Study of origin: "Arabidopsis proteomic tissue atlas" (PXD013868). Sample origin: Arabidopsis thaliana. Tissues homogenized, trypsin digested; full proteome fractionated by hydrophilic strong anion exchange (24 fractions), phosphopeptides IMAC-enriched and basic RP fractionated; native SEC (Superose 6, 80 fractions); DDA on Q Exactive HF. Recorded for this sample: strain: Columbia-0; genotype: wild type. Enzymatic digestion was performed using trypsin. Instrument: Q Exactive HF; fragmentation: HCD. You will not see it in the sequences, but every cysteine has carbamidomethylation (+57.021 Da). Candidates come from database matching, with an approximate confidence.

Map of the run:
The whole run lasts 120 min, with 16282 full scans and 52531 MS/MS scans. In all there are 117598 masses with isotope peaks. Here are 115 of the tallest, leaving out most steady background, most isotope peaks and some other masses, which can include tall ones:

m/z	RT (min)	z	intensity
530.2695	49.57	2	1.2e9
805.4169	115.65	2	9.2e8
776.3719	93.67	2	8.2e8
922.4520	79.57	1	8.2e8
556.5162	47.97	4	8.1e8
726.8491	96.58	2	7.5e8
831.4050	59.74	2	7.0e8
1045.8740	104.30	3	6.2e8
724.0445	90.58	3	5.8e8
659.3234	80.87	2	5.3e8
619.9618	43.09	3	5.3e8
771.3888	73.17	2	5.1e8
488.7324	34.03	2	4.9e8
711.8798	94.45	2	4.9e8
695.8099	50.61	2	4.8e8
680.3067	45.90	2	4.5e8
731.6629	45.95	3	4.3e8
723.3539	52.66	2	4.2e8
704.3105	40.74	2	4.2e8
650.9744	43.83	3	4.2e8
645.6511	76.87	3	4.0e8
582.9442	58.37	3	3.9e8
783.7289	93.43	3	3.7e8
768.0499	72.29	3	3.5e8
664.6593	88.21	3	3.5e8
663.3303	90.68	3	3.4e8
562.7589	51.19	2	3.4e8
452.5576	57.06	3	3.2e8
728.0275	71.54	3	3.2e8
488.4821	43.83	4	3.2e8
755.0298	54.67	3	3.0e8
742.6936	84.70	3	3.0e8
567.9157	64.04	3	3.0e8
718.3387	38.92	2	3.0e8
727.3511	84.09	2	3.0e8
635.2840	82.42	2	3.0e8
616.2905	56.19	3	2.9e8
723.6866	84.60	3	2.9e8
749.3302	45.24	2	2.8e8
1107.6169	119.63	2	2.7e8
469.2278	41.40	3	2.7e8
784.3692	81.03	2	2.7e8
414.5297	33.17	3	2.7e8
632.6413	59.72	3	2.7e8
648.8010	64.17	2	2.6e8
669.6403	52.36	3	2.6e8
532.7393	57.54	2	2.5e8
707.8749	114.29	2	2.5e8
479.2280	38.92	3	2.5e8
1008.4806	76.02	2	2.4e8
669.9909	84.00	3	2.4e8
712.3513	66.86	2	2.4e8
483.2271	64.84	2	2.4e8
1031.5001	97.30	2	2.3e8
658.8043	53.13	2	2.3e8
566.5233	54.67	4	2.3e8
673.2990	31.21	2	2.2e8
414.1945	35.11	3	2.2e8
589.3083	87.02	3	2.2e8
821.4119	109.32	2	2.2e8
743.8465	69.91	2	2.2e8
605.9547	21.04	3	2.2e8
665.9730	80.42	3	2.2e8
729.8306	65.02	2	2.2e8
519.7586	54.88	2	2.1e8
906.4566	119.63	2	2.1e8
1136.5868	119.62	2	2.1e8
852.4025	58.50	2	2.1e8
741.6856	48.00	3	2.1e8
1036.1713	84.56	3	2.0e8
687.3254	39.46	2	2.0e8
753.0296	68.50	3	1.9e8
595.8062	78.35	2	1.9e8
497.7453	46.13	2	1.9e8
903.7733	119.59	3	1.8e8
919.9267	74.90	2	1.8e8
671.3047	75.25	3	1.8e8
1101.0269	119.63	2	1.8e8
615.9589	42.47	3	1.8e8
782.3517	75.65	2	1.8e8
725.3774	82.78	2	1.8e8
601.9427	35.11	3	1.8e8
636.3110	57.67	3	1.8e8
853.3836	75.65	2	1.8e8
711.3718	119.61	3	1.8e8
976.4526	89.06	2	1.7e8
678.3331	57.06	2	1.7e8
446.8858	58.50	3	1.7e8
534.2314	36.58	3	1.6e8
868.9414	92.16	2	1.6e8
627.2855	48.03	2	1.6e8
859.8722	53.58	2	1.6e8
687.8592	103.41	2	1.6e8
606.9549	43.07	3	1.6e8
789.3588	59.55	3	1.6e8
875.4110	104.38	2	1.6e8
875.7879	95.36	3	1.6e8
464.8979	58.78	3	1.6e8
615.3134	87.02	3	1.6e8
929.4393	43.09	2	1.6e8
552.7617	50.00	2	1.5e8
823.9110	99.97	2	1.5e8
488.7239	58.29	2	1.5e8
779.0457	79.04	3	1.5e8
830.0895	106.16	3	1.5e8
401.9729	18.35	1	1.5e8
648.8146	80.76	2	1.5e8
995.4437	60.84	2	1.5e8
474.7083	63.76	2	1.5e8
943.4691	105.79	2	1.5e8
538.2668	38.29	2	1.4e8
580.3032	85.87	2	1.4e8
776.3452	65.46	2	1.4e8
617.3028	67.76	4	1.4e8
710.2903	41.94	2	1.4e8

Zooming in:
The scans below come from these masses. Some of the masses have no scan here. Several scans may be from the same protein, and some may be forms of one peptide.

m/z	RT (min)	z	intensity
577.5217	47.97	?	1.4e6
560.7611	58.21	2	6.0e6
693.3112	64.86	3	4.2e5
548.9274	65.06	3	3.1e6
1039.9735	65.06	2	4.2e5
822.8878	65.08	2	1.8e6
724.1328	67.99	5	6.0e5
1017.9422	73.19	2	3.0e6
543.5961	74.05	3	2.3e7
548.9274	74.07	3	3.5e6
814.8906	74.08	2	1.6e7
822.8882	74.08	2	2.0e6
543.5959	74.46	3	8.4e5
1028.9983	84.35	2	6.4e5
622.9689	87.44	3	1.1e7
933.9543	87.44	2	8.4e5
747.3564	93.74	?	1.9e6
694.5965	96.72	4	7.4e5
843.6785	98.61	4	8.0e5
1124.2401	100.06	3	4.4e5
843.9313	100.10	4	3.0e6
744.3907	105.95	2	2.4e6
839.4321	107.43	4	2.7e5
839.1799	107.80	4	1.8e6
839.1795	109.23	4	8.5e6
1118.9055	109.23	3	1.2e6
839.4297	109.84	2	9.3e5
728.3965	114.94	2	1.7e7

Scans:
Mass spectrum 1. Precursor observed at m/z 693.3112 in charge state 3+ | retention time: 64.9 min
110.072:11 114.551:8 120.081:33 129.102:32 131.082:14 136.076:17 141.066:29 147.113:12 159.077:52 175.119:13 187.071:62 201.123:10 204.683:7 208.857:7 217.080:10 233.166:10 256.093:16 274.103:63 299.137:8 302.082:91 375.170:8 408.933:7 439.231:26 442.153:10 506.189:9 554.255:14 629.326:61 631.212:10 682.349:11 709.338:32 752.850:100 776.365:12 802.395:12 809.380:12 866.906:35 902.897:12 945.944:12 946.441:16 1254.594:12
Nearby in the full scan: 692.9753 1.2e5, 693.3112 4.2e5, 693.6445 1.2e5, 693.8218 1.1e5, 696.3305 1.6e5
Suggested sequence: GESADISYESNEIKDYTR isolated at M+1
Conf.: high, 90%
Source protein: Sugar transporter ERD6-like 5 (At1g54730, Q3ECP7)
Peaks accounted for: [(175.119, "y1"), (439.231, "y3"), (554.255, "y4"), (682.349, "y5"), (1254.594, "y10"), (709.338, "y11 2+"), (752.850, "y12 2+"), (809.380, "y13 2+"), (866.906, "y14 2+"), (945.944, "y16 2+"), (187.071, "b2"), (274.103, "b3"), (256.093, "b3-H2O"), (442.153, "b5-H2O"), (159.077, "a2"), (201.123, "int. IS"), (217.080, "int. ES"), (136.076, "immonium Y"), (946.441, "y16 2+ 13C")]

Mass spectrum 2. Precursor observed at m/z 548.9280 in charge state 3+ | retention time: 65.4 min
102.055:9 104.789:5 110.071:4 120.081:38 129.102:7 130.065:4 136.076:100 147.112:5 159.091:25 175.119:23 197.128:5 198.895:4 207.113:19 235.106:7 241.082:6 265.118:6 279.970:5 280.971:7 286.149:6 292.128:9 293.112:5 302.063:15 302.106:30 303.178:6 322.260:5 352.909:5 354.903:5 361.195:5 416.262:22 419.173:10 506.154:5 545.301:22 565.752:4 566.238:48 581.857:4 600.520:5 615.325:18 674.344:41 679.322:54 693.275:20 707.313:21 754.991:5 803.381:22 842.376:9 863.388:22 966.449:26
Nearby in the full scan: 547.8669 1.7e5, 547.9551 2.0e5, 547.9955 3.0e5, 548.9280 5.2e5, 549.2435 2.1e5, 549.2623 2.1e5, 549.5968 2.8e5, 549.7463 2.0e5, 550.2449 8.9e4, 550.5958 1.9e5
Suggested sequence: RM[+15.9949]DFIYEEELQR
Conf.: very high, 99%
Source protein: NADPH--cytochrome P450 reductase 2 (ATR2, Q9SUM3)
Peaks accounted for: [(175.119, "y1"), (303.178, "y2"), (416.262, "y3"), (545.301, "y4"), (674.344, "y5"), (803.381, "y6"), (966.449, "y7"), (419.173, "b3"), (566.238, "b4"), (679.322, "b5"), (842.376, "b6"), (286.149, "y2-NH3"), (615.325, "b5-CH4SO"), (265.118, "int. YE-CO"), (293.112, "int. YE"), (102.055, "immonium E"), (120.081, "immonium F"), (136.076, "immonium Y")]

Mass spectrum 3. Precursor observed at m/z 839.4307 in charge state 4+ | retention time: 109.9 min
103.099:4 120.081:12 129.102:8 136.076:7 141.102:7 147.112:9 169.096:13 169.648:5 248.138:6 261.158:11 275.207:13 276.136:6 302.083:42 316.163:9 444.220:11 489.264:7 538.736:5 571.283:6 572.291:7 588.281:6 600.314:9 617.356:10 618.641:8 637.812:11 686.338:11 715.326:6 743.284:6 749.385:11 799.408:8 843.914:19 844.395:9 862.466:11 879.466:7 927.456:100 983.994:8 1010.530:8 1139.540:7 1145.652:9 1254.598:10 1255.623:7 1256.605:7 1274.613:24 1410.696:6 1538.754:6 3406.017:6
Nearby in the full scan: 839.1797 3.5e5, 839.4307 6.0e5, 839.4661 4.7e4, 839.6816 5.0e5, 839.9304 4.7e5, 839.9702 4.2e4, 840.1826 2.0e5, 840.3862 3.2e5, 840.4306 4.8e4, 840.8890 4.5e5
Suggested sequence: QFDVVEKDDVVILPAFGAGVDEMYVLNDKK isolated at M+1
Conf.: high, 90%
Source protein: 4-hydroxy-3-methylbut-2-enyl diphosphate reductase, chloroplastic (ISPH, Q94B35)
Peaks accounted for: [(147.112, "y1"), (275.207, "y2"), (617.356, "y5"), (1010.530, "y8"), (1254.598, "y10"), (1410.696, "y12"), (1538.754, "y14"), (927.456, "y17 2+"), (618.641, "y17 3+"), (983.994, "y18 2+"), (879.466, "y24 3+"), (276.136, "b2"), (588.281, "b10 2+"), (1274.613, "b11"), (637.812, "b11 2+"), (129.102, "y1-H2O"), (862.466, "y7-NH3"), (571.283, "b5-H2O"), (1256.605, "b11-H2O"), (248.138, "a2"), (141.102, "int. PA-CO"), (169.096, "int. PA"), (316.163, "int. PAF"), (444.220, "int. PAFGA"), (120.081, "immonium F"), (136.076, "immonium Y"), (572.291, "b5-H2O 13C")]

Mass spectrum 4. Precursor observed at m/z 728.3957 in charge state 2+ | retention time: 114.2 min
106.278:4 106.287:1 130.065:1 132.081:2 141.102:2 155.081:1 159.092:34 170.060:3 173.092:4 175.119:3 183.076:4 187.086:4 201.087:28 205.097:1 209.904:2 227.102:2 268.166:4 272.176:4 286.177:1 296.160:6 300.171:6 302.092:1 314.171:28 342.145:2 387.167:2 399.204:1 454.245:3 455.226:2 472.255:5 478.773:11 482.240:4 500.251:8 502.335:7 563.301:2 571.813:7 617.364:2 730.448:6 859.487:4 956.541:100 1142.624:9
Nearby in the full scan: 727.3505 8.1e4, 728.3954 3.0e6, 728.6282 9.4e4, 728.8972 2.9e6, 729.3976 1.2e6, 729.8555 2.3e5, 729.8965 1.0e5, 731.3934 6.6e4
Suggested sequence: EALWPELDTILR
Conf.: very high, 99%
Source protein: NADPH--cytochrome P450 reductase 2 (ATR2, Q9SUM3)
Peaks accounted for: [(175.119, "y1"), (502.335, "y4"), (617.364, "y5"), (730.448, "y6"), (859.487, "y7"), (956.541, "y8"), (478.773, "y8 2+"), (1142.624, "y9"), (571.813, "y9 2+"), (201.087, "b2"), (314.171, "b3"), (500.251, "b4"), (563.301, "y9-NH3 2+"), (183.076, "b2-H2O"), (296.160, "b3-H2O"), (482.240, "b4-H2O"), (173.092, "a2"), (286.177, "a3"), (472.255, "a4"), (227.102, "int. PE"), (272.176, "int. LW-CO"), (300.171, "int. LW"), (159.092, "immonium W")]

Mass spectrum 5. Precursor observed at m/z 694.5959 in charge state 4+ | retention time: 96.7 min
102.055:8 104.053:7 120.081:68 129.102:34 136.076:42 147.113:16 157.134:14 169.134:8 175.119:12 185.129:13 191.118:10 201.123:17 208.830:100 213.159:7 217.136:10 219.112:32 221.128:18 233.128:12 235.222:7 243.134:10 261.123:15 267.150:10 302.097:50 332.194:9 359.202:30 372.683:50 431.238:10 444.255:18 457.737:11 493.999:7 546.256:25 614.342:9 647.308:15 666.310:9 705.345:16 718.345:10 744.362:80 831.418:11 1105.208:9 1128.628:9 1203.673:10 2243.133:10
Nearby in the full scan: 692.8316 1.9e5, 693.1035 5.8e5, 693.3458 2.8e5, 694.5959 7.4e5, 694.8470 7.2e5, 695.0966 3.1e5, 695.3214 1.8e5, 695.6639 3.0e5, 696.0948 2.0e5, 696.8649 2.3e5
Suggested sequence: LKKEDVAFFFLATYGDGEPTDNAAR
Conf.: high, 90%
Source protein: NADPH--cytochrome P450 reductase 2 (ATR2, Q9SUM3)
Peaks accounted for: [(175.119, "y1"), (431.238, "y4"), (546.256, "y5"), (647.308, "y6"), (744.362, "y7"), (372.683, "y7 2+"), (614.342, "b5"), (302.097, "int. DGE"), (332.194, "int. FLA"), (102.055, "immonium E"), (120.081, "immonium F"), (136.076, "immonium Y")]

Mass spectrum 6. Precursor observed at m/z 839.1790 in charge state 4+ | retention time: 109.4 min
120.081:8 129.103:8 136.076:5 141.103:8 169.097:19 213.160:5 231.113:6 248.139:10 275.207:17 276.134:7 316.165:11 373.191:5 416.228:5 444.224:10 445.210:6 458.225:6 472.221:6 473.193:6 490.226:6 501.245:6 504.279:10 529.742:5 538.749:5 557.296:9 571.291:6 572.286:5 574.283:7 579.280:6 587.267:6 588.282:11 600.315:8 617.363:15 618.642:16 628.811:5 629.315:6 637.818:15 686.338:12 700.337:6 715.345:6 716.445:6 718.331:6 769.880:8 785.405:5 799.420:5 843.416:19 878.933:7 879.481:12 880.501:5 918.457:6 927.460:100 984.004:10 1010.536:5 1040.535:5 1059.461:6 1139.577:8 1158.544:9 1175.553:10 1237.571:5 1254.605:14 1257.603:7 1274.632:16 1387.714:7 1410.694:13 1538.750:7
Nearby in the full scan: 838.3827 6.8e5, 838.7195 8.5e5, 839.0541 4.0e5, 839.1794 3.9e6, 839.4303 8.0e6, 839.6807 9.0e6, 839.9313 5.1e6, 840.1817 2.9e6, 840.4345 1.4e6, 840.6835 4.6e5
Suggested sequence: QFDVVEKDDVVILPAFGAGVDEMYVLNDKK
Conf.: very high, 99%
Source protein: 4-hydroxy-3-methylbut-2-enyl diphosphate reductase, chloroplastic (ISPH, Q94B35)
Peaks accounted for: [(275.207, "y2"), (504.279, "y4"), (617.363, "y5"), (1010.536, "y8"), (1139.577, "y9"), (1254.605, "y10"), (1410.694, "y12"), (1538.750, "y14"), (769.880, "y14 2+"), (843.416, "y15 2+"), (878.933, "y16 2+"), (927.460, "y17 2+"), (618.642, "y17 3+"), (984.004, "y18 2+"), (1040.535, "y19 2+"), (276.134, "b2"), (490.226, "b4"), (538.749, "b9 2+"), (1175.553, "b10"), (588.282, "b10 2+"), (1274.632, "b11"), (637.818, "b11 2+"), (1387.714, "b12"), (799.420, "b14 2+"), (129.103, "y1-H2O"), (1237.571, "y10-NH3"), (918.457, "y17-H2O 2+"), (472.221, "b4-H2O"), (571.291, "b5-H2O"), (700.337, "b6-H2O"), (1059.461, "b9-NH3"), (529.742, "b9-H2O 2+"), (1158.544, "b10-NH3"), (579.280, "b10-H2O 2+"), (1257.603, "b11-NH3"), (628.811, "b11-H2O 2+"), (248.139, "a2"), (141.103, "int. PA-CO"), (169.097, "int. PA"), (213.160, "int. VI"), (316.165, "int. PAF"), (444.224, "int. PAFGA"), (458.225, "int. KDDV"), (501.245, "int. PAFGAG"), (120.081, "immonium F"), (136.076, "immonium Y"), (629.315, "b11-H2O 2+ 13C")]

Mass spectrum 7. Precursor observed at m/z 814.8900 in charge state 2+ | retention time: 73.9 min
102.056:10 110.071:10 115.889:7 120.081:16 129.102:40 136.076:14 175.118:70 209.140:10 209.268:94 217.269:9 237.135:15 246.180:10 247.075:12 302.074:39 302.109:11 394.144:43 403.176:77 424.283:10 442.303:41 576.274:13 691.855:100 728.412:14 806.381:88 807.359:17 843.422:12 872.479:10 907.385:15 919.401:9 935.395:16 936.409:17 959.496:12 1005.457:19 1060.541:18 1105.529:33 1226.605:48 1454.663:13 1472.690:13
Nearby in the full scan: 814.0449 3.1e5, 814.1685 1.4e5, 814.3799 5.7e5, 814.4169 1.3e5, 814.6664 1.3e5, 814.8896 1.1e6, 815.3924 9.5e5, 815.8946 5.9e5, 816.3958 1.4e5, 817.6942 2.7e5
Suggested sequence: RMDFIYEEELQR
Conf.: high, 90%
Source protein: NADPH--cytochrome P450 reductase 2 (ATR2, Q9SUM3)
Peaks accounted for: [(175.118, "y1"), (1226.605, "y9"), (403.176, "b3"), (1454.663, "b11"), (806.381, "precursor-NH3 2+"), (394.144, "int. MDF"), (102.056, "immonium E"), (120.081, "immonium F"), (136.076, "immonium Y")]

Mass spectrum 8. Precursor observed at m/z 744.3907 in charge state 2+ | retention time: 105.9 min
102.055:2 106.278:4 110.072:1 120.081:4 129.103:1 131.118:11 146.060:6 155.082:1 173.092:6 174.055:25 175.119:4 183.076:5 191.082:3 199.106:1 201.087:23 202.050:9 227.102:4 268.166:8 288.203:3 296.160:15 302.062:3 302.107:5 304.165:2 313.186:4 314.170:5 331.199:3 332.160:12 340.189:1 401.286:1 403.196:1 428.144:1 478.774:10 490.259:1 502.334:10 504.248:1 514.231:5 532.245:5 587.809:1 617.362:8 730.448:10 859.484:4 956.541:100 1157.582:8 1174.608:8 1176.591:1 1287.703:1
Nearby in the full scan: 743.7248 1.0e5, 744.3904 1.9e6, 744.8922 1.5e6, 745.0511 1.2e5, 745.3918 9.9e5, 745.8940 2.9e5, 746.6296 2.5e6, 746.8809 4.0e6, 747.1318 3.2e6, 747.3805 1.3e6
Relative to scan 4, the neutral mass is about 31.99 Da heavier. Recurring here: scan 4's b3, y1, y4, y5, y6, y7, y8 and y8 2+. Moved by the same mass, divided by the ion's charge: that scan's b4 to 532.245, y9 to 1174.608, y9 2+ to 587.809.
Suggested sequence: EALW[+31.9898]PELDTILR
Conf.: high, 90%
Source protein: NADPH--cytochrome P450 reductase 2 (ATR2, Q9SUM3)
Peaks accounted for: [(175.119, "y1"), (288.203, "y2"), (401.286, "y3"), (502.334, "y4"), (617.362, "y5"), (730.448, "y6"), (859.484, "y7"), (956.541, "y8"), (478.774, "y8 2+"), (1174.608, "y9"), (587.809, "y9 2+"), (1287.703, "y10"), (201.087, "b2"), (314.170, "b3"), (532.245, "b4"), (1157.582, "y9-NH3"), (183.076, "b2-H2O"), (296.160, "b3-H2O"), (514.231, "b4-H2O"), (102.055, "a1"), (173.092, "a2"), (504.248, "a4"), (199.106, "int. PE-CO"), (227.102, "int. PE"), (304.165, "int. LW[+31.9898]-CO"), (332.160, "int. LW[+31.9898]"), (340.189, "int. PEL"), (403.196, "int. ALW[+31.9898]")]

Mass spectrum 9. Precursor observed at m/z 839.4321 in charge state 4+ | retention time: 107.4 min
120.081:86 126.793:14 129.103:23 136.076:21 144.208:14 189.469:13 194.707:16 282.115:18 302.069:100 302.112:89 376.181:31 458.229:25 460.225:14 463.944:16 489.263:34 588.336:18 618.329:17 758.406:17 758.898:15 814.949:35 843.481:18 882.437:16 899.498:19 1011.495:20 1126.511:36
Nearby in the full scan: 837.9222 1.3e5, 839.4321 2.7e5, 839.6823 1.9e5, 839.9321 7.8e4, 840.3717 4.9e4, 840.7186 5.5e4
Suggested sequence: KQFDVVEKDDVVILPAFGAGVDEMYVLNDK isolated at M+1
Conf.: high, 90%
Source protein: 4-hydroxy-3-methylbut-2-enyl diphosphate reductase, chloroplastic (ISPH, Q94B35)
Peaks accounted for: [(376.181, "y3"), (489.263, "y4"), (588.336, "y5"), (882.437, "y7"), (1011.495, "y8"), (1126.511, "y9"), (618.329, "b5"), (758.406, "b13 2+"), (814.949, "b14 2+"), (129.103, "y1-H2O"), (120.081, "b2-H2O 2+"), (136.076, "immonium Y")]

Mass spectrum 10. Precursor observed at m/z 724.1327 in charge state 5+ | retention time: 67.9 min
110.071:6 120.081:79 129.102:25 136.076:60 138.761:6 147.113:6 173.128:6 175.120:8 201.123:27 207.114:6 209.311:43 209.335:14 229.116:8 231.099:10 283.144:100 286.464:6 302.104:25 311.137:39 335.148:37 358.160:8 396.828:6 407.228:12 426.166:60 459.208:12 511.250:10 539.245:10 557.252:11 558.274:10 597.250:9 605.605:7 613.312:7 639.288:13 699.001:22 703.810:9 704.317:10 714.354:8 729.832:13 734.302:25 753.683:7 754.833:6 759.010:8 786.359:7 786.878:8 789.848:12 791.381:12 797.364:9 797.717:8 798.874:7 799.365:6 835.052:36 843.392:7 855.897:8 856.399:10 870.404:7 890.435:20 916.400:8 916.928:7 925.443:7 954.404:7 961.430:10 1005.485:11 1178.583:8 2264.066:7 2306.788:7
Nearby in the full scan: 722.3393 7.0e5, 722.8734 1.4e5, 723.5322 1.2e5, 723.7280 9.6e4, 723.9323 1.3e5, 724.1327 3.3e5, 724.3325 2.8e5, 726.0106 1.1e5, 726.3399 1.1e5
Suggested sequence: VSIHDSEDAKFNDINM[+15.9949]ANGNGYTVFDAQHPYK isolated at M+3
Conf.: moderate, 70%
Not ruled out: VSIHDSEDAKFNDINM[+15.9949]AN[+0.9840]GNGYTVFDAQHPYK isolated at M+2 [very low, 10%]; VSIHDSEDAKFNDINM[+15.9949]ANGN[+0.9840]GYTVFDAQHPYK isolated at M+2 [very low, 5%]
The extra dalton could be deamidation or an isotope peak.
Source protein: NADPH--cytochrome P450 reductase 2 (ATR2, Q9SUM3)
Peaks accounted for (best match): [(147.113, "y1"), (407.228, "y3"), (1005.485, "y8"), (798.874, "y14 2+"), (855.897, "y15 2+"), (954.404, "b9"), (729.832, "b13 2+"), (786.359, "b14 2+"), (843.392, "b15 2+"), (916.928, "b16 2+"), (870.404, "b24 3+"), (129.102, "y1-H2O"), (110.071, "immonium H"), (120.081, "immonium F"), (136.076, "immonium Y"), (856.399, "y15 2+ 13C")]

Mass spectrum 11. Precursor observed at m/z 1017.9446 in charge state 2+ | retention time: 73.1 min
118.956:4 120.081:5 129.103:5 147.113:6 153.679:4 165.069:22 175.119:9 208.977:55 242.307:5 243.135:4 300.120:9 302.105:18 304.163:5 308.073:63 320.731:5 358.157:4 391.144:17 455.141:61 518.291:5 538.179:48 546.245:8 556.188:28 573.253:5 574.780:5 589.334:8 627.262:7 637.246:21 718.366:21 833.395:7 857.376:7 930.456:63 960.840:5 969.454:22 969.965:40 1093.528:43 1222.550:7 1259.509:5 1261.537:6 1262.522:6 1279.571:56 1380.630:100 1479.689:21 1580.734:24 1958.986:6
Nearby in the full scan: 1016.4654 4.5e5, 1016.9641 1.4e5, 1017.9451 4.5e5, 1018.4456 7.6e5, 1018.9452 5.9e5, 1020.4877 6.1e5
Suggested sequence: M[+15.9949]CFTVTGEYPDEATLER
Conf.: very high, 99%
Source protein: Syntaxin-122 (SYP122, Q9SVC2)
Peaks accounted for: [(175.119, "y1"), (304.163, "y2"), (518.291, "y4"), (589.334, "y5"), (718.366, "y6"), (833.395, "y7"), (930.456, "y8"), (1093.528, "y9"), (1222.550, "y10"), (1279.571, "y11"), (1380.630, "y12"), (1479.689, "y13"), (1580.734, "y14"), (308.073, "b2"), (455.141, "b3"), (556.188, "b4"), (391.144, "b3-CH4SO"), (538.179, "b4-H2O"), (637.246, "b5-H2O"), (243.135, "int. LE"), (120.081, "immonium F")]

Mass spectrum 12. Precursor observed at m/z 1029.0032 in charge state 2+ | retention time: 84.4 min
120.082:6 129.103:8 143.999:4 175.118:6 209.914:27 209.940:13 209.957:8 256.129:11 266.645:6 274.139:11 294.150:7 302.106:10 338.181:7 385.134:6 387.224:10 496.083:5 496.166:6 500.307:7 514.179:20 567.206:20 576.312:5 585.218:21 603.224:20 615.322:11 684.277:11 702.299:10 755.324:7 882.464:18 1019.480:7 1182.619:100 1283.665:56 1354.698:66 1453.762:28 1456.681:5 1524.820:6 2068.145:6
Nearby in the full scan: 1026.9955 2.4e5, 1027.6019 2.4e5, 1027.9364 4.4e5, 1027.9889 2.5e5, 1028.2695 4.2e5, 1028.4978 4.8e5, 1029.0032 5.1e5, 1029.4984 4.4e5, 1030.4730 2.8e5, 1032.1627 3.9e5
Suggested sequence: EEGDTAVATPYTAAVLEYR isolated at M+1
Conf.: high, 90%
Source protein: NADPH--cytochrome P450 reductase 2 (ATR2, Q9SUM3)
Peaks accounted for: [(175.118, "y1"), (338.181, "y2"), (1182.619, "y10"), (1283.665, "y11"), (1354.698, "y12"), (1453.762, "y13"), (1524.820, "y14"), (603.224, "b6"), (702.299, "b7"), (514.179, "b5-H2O"), (585.218, "b6-H2O"), (684.277, "b7-H2O"), (755.324, "b8-H2O"), (1019.480, "precursor-H2O 2+")]

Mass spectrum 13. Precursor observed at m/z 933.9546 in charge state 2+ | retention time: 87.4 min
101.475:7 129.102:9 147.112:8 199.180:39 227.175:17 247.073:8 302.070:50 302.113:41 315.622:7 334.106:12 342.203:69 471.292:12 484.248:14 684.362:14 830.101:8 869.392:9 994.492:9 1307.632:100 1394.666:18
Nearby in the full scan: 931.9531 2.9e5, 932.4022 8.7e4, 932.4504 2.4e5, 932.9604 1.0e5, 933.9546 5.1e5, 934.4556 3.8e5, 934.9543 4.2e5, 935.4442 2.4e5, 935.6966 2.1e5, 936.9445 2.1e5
Suggested sequence: LLDMSPDTYFSLHAEK
Conf.: very high, 99%
Source protein: NADPH--cytochrome P450 reductase 2 (ATR2, Q9SUM3)
Peaks accounted for: [(147.112, "y1"), (484.248, "y4"), (684.362, "y6"), (994.492, "y8"), (1307.632, "y11"), (1394.666, "y12"), (227.175, "b2"), (342.203, "b3"), (129.102, "y1-H2O"), (199.180, "a2"), (247.073, "int. DM"), (334.106, "int. DMS")]

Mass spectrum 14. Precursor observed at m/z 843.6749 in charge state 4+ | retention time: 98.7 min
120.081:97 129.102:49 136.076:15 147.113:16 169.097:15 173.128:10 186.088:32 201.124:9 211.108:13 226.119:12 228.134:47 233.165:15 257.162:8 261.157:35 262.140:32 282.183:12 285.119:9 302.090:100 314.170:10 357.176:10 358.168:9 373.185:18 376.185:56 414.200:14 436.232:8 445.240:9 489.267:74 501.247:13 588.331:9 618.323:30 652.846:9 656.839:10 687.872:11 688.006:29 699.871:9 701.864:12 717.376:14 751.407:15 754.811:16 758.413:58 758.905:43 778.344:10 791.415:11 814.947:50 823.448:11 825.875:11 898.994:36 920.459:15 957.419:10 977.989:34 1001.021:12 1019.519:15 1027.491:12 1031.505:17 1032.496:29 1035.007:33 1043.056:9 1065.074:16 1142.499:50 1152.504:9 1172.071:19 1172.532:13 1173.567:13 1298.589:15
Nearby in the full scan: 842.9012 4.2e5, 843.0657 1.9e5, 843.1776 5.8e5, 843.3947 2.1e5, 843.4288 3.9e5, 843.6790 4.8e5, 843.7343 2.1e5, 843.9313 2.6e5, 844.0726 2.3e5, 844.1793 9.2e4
Suggested sequence: KQFDVVEKDDVVILPAFGAGVDEM[+15.9949]YVLNDK isolated at M+2
Conf.: very high, 99%
Source protein: 4-hydroxy-3-methylbut-2-enyl diphosphate reductase, chloroplastic (ISPH, Q94B35)
Peaks accounted for: [(147.113, "y1"), (262.140, "y2"), (376.185, "y3"), (489.267, "y4"), (588.331, "y5"), (751.407, "y6"), (1027.491, "y8"), (1142.499, "y9"), (1298.589, "y11"), (257.162, "b2"), (618.323, "b5"), (701.864, "b12 2+"), (758.413, "b13 2+"), (814.947, "b14 2+"), (898.994, "b16 2+"), (1001.021, "b18 2+"), (1065.074, "b20 2+"), (129.102, "y1-H2O"), (358.168, "y3-H2O"), (778.344, "y14-H2O 2+"), (120.081, "b2-H2O 2+"), (501.247, "b4-H2O"), (169.097, "int. PA"), (186.088, "int. GAG"), (228.134, "int. LN"), (282.183, "int. LPA"), (314.170, "int. DVV"), (373.185, "int. PAFG"), (136.076, "immonium Y")]

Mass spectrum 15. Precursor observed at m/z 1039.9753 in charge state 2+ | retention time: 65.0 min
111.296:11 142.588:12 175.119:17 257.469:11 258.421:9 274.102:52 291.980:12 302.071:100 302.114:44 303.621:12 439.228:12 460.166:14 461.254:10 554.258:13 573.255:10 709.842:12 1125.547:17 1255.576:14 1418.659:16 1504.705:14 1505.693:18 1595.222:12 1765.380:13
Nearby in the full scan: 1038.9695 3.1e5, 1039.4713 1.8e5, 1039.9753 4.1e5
Suggested sequence: GESADISYESNEIKDYTR isolated at M+2
Conf.: high, 90%
Source protein: Sugar transporter ERD6-like 5 (At1g54730, Q3ECP7)
Peaks accounted for: [(175.119, "y1"), (439.228, "y3"), (554.258, "y4"), (1125.547, "y9"), (1504.705, "y12"), (274.102, "b3"), (460.166, "b5"), (573.255, "b6"), (1505.693, "b14-H2O")]

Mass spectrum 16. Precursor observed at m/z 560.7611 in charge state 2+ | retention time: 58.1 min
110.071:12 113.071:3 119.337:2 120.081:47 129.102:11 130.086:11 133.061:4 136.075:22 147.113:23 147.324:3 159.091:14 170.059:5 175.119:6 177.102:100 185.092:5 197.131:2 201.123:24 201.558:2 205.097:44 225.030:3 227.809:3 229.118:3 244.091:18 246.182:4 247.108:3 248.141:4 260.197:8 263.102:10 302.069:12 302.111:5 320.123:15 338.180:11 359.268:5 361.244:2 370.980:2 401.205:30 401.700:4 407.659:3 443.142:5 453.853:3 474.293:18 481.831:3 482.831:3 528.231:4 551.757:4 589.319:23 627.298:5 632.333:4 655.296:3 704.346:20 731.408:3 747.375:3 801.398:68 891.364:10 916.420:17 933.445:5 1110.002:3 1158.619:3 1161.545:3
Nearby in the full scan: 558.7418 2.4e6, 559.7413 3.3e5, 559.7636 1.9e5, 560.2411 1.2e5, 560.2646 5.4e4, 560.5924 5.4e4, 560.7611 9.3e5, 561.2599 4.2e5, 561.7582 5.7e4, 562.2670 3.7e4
Suggested sequence: GFDPDN[+0.9840]DLVK
Conf.: very high, 99%
Source protein: 4-hydroxy-3-methylbut-2-enyl diphosphate reductase, chloroplastic (ISPH, Q94B35)
Peaks accounted for: [(147.113, "y1"), (246.182, "y2"), (359.268, "y3"), (474.293, "y4"), (589.319, "y5"), (704.346, "y6"), (801.398, "y7"), (401.205, "y7 2+"), (916.420, "y8"), (205.097, "b2"), (320.123, "b3"), (129.102, "y1-H2O"), (130.086, "y1-NH3"), (302.111, "b3-H2O"), (177.102, "a2"), (551.757, "precursor-H2O 2+"), (201.123, "int. DL-CO"), (229.118, "int. DL"), (263.102, "int. FD"), (443.142, "int. DPDN[+0.9840]"), (655.296, "int. PDN[+0.9840]DLV"), (120.081, "immonium F")]

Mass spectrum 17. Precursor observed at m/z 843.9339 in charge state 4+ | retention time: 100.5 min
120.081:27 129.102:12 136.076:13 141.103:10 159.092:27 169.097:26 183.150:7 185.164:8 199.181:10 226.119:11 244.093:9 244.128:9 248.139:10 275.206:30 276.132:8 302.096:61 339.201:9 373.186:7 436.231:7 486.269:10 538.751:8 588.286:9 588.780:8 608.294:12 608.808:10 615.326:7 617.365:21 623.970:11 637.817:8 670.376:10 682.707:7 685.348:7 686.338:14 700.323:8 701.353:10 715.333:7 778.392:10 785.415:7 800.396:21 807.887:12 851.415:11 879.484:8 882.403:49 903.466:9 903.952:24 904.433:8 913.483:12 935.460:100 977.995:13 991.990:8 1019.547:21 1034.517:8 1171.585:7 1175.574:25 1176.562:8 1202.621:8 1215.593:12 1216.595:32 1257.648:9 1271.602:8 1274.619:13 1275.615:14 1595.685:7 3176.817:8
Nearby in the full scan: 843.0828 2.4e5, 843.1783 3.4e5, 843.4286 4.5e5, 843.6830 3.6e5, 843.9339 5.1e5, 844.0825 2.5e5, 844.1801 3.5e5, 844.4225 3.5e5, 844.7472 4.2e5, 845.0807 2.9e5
Suggested sequence: QFDVVEKDDVVILPAFGAGVDEM[+15.9949]YVLNDKK isolated at M+3
Conf.: high, 90%
Source protein: 4-hydroxy-3-methylbut-2-enyl diphosphate reductase, chloroplastic (ISPH, Q94B35)
Peaks accounted for: [(275.206, "y2"), (617.365, "y5"), (879.484, "y7"), (685.348, "y11 2+"), (851.415, "y15 2+"), (935.460, "y17 2+"), (623.970, "y17 3+"), (991.990, "y18 2+"), (276.132, "b2"), (538.751, "b9 2+"), (1175.574, "b10"), (588.286, "b10 2+"), (1274.619, "b11"), (637.817, "b11 2+"), (129.102, "y1-H2O"), (486.269, "y4-H2O"), (244.128, "y4-NH3 2+"), (700.323, "b6-H2O"), (248.139, "a2"), (373.186, "int. PAFG"), (120.081, "immonium F"), (136.076, "immonium Y"), (1275.615, "b11 13C")]

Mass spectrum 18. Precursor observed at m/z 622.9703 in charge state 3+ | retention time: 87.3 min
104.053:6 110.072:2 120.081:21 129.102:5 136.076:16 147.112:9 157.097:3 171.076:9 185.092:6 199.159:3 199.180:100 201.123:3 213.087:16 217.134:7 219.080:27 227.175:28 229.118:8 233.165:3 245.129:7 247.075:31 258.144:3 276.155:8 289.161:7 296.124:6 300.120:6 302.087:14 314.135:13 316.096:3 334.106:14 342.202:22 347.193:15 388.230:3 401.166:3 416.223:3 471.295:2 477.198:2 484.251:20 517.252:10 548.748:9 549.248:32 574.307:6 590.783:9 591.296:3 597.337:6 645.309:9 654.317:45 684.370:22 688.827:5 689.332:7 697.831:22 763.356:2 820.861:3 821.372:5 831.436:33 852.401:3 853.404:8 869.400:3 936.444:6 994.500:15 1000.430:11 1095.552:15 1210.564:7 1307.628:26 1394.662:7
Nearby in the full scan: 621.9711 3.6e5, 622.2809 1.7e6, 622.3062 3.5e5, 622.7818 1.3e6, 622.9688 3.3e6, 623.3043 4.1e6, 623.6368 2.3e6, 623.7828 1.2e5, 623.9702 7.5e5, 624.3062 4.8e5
The same neutral mass as scan 13, in a different charge state and at about the same time. Recurring here: that scan's b2, b3, y1, y4, y6, y8, y11 and y12.
Suggested sequence: LLDMSPDTYFSLHAEK
Conf.: very high, 99%
Source protein: NADPH--cytochrome P450 reductase 2 (ATR2, Q9SUM3)
Peaks accounted for: [(147.112, "y1"), (276.155, "y2"), (347.193, "y3"), (484.251, "y4"), (597.337, "y5"), (684.370, "y6"), (831.436, "y7"), (416.223, "y7 2+"), (994.500, "y8"), (1095.552, "y9"), (1210.564, "y10"), (1307.628, "y11"), (654.317, "y11 2+"), (1394.662, "y12"), (697.831, "y12 2+"), (763.356, "y13 2+"), (820.861, "y14 2+"), (227.175, "b2"), (342.202, "b3"), (129.102, "y1-H2O"), (258.144, "y2-H2O"), (645.309, "y11-H2O 2+"), (688.827, "y12-H2O 2+"), (199.180, "a2"), (157.097, "int. SP-CO"), (185.092, "int. SP"), (201.123, "int. SL"), (213.087, "int. PD"), (219.080, "int. MS"), (229.118, "int. LD"), (247.075, "int. DM"), (296.124, "int. PDT-H2O"), (300.120, "int. SPD"), (314.135, "int. PDT"), (316.096, "int. DMS-H2O"), (334.106, "int. DMS"), (401.166, "int. SPDT"), (477.198, "int. PDTY"), (104.053, "immonium M"), (110.072, "immonium H"), (120.081, "immonium F"), (136.076, "immonium Y"), (689.332, "y12-H2O 2+ 13C")]

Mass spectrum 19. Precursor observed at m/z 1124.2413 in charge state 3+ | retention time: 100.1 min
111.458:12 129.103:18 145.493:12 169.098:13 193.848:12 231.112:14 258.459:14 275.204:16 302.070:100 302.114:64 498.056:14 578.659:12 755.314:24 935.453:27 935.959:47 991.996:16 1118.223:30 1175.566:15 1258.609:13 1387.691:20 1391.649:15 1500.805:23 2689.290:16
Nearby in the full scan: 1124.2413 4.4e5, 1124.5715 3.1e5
Suggested sequence: QFDVVEKDDVVILPAFGAGVDEM[+15.9949]YVLNDKK isolated at M+1
Conf.: low, 60%
Source protein: 4-hydroxy-3-methylbut-2-enyl diphosphate reductase, chloroplastic (ISPH, Q94B35), if the peptide is right
Peaks accounted for: [(275.204, "y2"), (935.453, "y17 2+"), (991.996, "y18 2+"), (1175.566, "b10"), (1387.691, "b12"), (1500.805, "b13"), (129.103, "y1-H2O"), (1118.223, "precursor-NH3 3+"), (935.959, "y17 2+ 13C")]

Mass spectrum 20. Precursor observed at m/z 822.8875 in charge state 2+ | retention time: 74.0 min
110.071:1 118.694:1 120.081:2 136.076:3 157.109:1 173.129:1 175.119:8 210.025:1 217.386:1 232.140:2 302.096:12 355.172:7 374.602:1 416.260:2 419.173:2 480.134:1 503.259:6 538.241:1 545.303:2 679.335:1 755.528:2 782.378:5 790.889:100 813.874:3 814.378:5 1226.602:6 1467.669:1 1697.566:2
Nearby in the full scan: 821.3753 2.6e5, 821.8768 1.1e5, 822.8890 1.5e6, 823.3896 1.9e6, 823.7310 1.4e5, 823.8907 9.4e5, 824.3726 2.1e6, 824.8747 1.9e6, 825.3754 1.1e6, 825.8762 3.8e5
Same neutral mass as scan 2, in a different charge state, but 9 min later. The peaks in common include scan 2's b3, b5, y1, y3 and y4.
Suggested sequence: RM[+15.9949]DFIYEEELQR
Conf.: high, 90%
Source protein: NADPH--cytochrome P450 reductase 2 (ATR2, Q9SUM3)
Peaks accounted for: [(175.119, "y1"), (416.260, "y3"), (545.303, "y4"), (1226.602, "y9"), (419.173, "b3"), (679.335, "b5"), (157.109, "y1-H2O"), (355.172, "b3-CH4SO"), (790.889, "precursor-CH4SO 2+"), (813.874, "precursor-H2O 2+"), (814.378, "precursor-NH3 2+"), (120.081, "immonium F"), (136.076, "immonium Y")]

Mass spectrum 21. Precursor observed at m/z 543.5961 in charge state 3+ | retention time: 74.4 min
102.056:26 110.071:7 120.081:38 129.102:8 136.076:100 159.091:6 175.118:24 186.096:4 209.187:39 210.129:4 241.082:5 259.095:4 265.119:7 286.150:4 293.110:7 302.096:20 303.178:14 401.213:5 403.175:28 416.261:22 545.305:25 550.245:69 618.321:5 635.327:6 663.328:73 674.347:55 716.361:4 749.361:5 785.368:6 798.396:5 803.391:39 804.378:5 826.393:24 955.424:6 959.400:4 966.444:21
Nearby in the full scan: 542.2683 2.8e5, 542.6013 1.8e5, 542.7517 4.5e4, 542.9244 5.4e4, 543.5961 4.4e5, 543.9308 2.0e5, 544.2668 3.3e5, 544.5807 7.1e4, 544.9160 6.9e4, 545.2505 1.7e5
Relative to scan 20, this peptide measures about 15.99 Da lighter. Shared peaks include scan 20's y1, y3 and y4. Shifted by that mass: scan 20's b3 to 403.175, b5 to 663.328.
Suggested sequence: RMDFIYEEELQR
Conf.: very high, 99%
Source protein: NADPH--cytochrome P450 reductase 2 (ATR2, Q9SUM3)
Peaks accounted for: [(175.118, "y1"), (303.178, "y2"), (416.261, "y3"), (545.305, "y4"), (674.347, "y5"), (803.391, "y6"), (966.444, "y7"), (403.175, "b3"), (550.245, "b4"), (663.328, "b5"), (826.393, "b6"), (955.424, "b7"), (286.150, "y2-NH3"), (798.396, "a6"), (241.082, "int. EE-H2O"), (259.095, "int. EE"), (102.056, "immonium E"), (120.081, "immonium F"), (136.076, "immonium Y")]

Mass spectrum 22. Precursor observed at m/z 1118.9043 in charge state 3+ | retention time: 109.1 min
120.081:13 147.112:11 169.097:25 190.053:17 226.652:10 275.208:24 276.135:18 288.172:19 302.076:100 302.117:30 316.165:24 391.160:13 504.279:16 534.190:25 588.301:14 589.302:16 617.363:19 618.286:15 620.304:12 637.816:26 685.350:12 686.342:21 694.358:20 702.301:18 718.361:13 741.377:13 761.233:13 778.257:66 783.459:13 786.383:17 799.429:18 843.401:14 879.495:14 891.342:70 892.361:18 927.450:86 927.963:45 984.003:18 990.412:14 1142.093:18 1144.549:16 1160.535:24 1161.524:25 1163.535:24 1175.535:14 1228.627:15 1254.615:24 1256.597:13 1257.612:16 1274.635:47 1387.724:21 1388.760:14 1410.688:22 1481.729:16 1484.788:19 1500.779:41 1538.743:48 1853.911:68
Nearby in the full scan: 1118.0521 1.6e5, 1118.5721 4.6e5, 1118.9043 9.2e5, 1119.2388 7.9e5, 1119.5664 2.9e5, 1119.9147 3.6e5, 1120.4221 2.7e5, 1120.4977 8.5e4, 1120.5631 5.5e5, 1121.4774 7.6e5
Suggested sequence: QFDVVEKDDVVILPAFGAGVDEMYVLNDKK isolated at M+1
Conf.: very high, 99%
Source protein: 4-hydroxy-3-methylbut-2-enyl diphosphate reductase, chloroplastic (ISPH, Q94B35)
Peaks accounted for: [(147.112, "y1"), (275.208, "y2"), (504.279, "y4"), (617.363, "y5"), (879.495, "y7"), (1254.615, "y10"), (1410.688, "y12"), (1481.729, "y13"), (741.377, "y13 2+"), (1538.743, "y14"), (843.401, "y15 2+"), (1853.911, "y17"), (927.450, "y17 2+"), (984.003, "y18 2+"), (276.135, "b2"), (391.160, "b3"), (589.302, "b5"), (1175.535, "b10"), (1274.635, "b11"), (637.816, "b11 2+"), (1387.724, "b12"), (694.358, "b12 2+"), (1500.779, "b13"), (799.429, "b14 2+"), (1256.597, "b11-H2O"), (1257.612, "b11-NH3"), (685.350, "b12-H2O 2+"), (169.097, "int. PA"), (316.165, "int. PAF"), (120.081, "immonium F")]

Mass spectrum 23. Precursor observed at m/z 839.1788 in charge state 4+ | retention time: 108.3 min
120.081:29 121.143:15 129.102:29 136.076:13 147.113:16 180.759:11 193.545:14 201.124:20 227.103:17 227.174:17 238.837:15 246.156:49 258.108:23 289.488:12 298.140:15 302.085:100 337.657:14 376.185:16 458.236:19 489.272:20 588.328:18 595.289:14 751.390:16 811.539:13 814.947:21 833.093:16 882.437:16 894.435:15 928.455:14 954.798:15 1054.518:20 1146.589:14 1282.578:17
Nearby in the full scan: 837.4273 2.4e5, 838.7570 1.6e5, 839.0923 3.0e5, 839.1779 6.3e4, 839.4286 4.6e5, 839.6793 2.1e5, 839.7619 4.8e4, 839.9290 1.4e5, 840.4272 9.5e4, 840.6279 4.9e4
Suggested sequence: KQFDVVEKDDVVILPAFGAGVDEMYVLNDK
Conf.: high, 90%
Source protein: 4-hydroxy-3-methylbut-2-enyl diphosphate reductase, chloroplastic (ISPH, Q94B35)
Peaks accounted for: [(147.113, "y1"), (376.185, "y3"), (489.272, "y4"), (588.328, "y5"), (751.390, "y6"), (882.437, "y7"), (1282.578, "y11"), (814.947, "b14 2+"), (129.102, "y1-H2O"), (120.081, "immonium F"), (136.076, "immonium Y")]

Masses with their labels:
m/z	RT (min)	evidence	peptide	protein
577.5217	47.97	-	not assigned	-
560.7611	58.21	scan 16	GFDPDN[+0.9840]DLVK	ISPH
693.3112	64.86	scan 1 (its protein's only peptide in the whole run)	GESADISYESNEIKDYTR isolated at M+1	At1g54730 (rests on one peptide)
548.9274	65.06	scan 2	RM[+15.9949]DFIYEEELQR	ATR2
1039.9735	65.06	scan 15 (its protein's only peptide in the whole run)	GESADISYESNEIKDYTR isolated at M+2	At1g54730 (rests on one peptide)
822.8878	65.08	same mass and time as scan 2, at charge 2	RM[+15.9949]DFIYEEELQR	ATR2
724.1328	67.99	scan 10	VSIHDSEDAKFNDINM[+15.9949]ANGNGYTVFDAQHPYK isolated at M+3 (uncertain)	ATR2
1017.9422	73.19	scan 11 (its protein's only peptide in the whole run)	M[+15.9949]CFTVTGEYPDEATLER	SYP122 (rests on one peptide)
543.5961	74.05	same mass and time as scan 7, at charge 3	RMDFIYEEELQR	ATR2
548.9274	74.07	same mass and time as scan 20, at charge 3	RM[+15.9949]DFIYEEELQR	ATR2
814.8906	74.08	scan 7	RMDFIYEEELQR	ATR2
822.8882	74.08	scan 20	RM[+15.9949]DFIYEEELQR	ATR2
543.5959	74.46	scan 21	RMDFIYEEELQR	ATR2
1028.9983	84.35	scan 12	EEGDTAVATPYTAAVLEYR isolated at M+1	ATR2
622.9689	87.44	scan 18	LLDMSPDTYFSLHAEK	ATR2
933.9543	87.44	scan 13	LLDMSPDTYFSLHAEK	ATR2
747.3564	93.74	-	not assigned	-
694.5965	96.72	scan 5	LKKEDVAFFFLATYGDGEPTDNAAR	ATR2
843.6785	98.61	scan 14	KQFDVVEKDDVVILPAFGAGVDEM[+15.9949]YVLNDK isolated at M+2	ISPH
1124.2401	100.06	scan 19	QFDVVEKDDVVILPAFGAGVDEM[+15.9949]YVLNDKK isolated at M+1 (uncertain)	ISPH, if the peptide is right
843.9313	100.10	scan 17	QFDVVEKDDVVILPAFGAGVDEM[+15.9949]YVLNDKK isolated at M+3	ISPH
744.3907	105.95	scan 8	EALW[+31.9898]PELDTILR	ATR2
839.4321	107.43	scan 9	KQFDVVEKDDVVILPAFGAGVDEMYVLNDK isolated at M+1	ISPH
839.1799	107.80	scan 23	KQFDVVEKDDVVILPAFGAGVDEMYVLNDK	ISPH
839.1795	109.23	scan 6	QFDVVEKDDVVILPAFGAGVDEMYVLNDKK	ISPH
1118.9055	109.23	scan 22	QFDVVEKDDVVILPAFGAGVDEMYVLNDKK isolated at M+1	ISPH
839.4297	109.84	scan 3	QFDVVEKDDVVILPAFGAGVDEMYVLNDKK isolated at M+1	ISPH
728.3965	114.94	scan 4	EALWPELDTILR	ATR2

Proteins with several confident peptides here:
- Scans 2, 4, 5, 7, 8, 10, 12, 13, 18, 20 and 21: 6 peptides of NADPH--cytochrome P450 reductase 2 (ATR2, Q9SUM3). These scans cover residues 155-179, 252-314, 369-384 and 605-616 of its 711 residues.
- Scans 3, 6, 9, 14, 16, 17, 22 and 23: 3 peptides of 4-hydroxy-3-methylbut-2-enyl diphosphate reductase, chloroplastic (ISPH, Q94B35). These scans cover residues 175-205 and 296-305 of its 466 residues. Scan 19 may belong here too.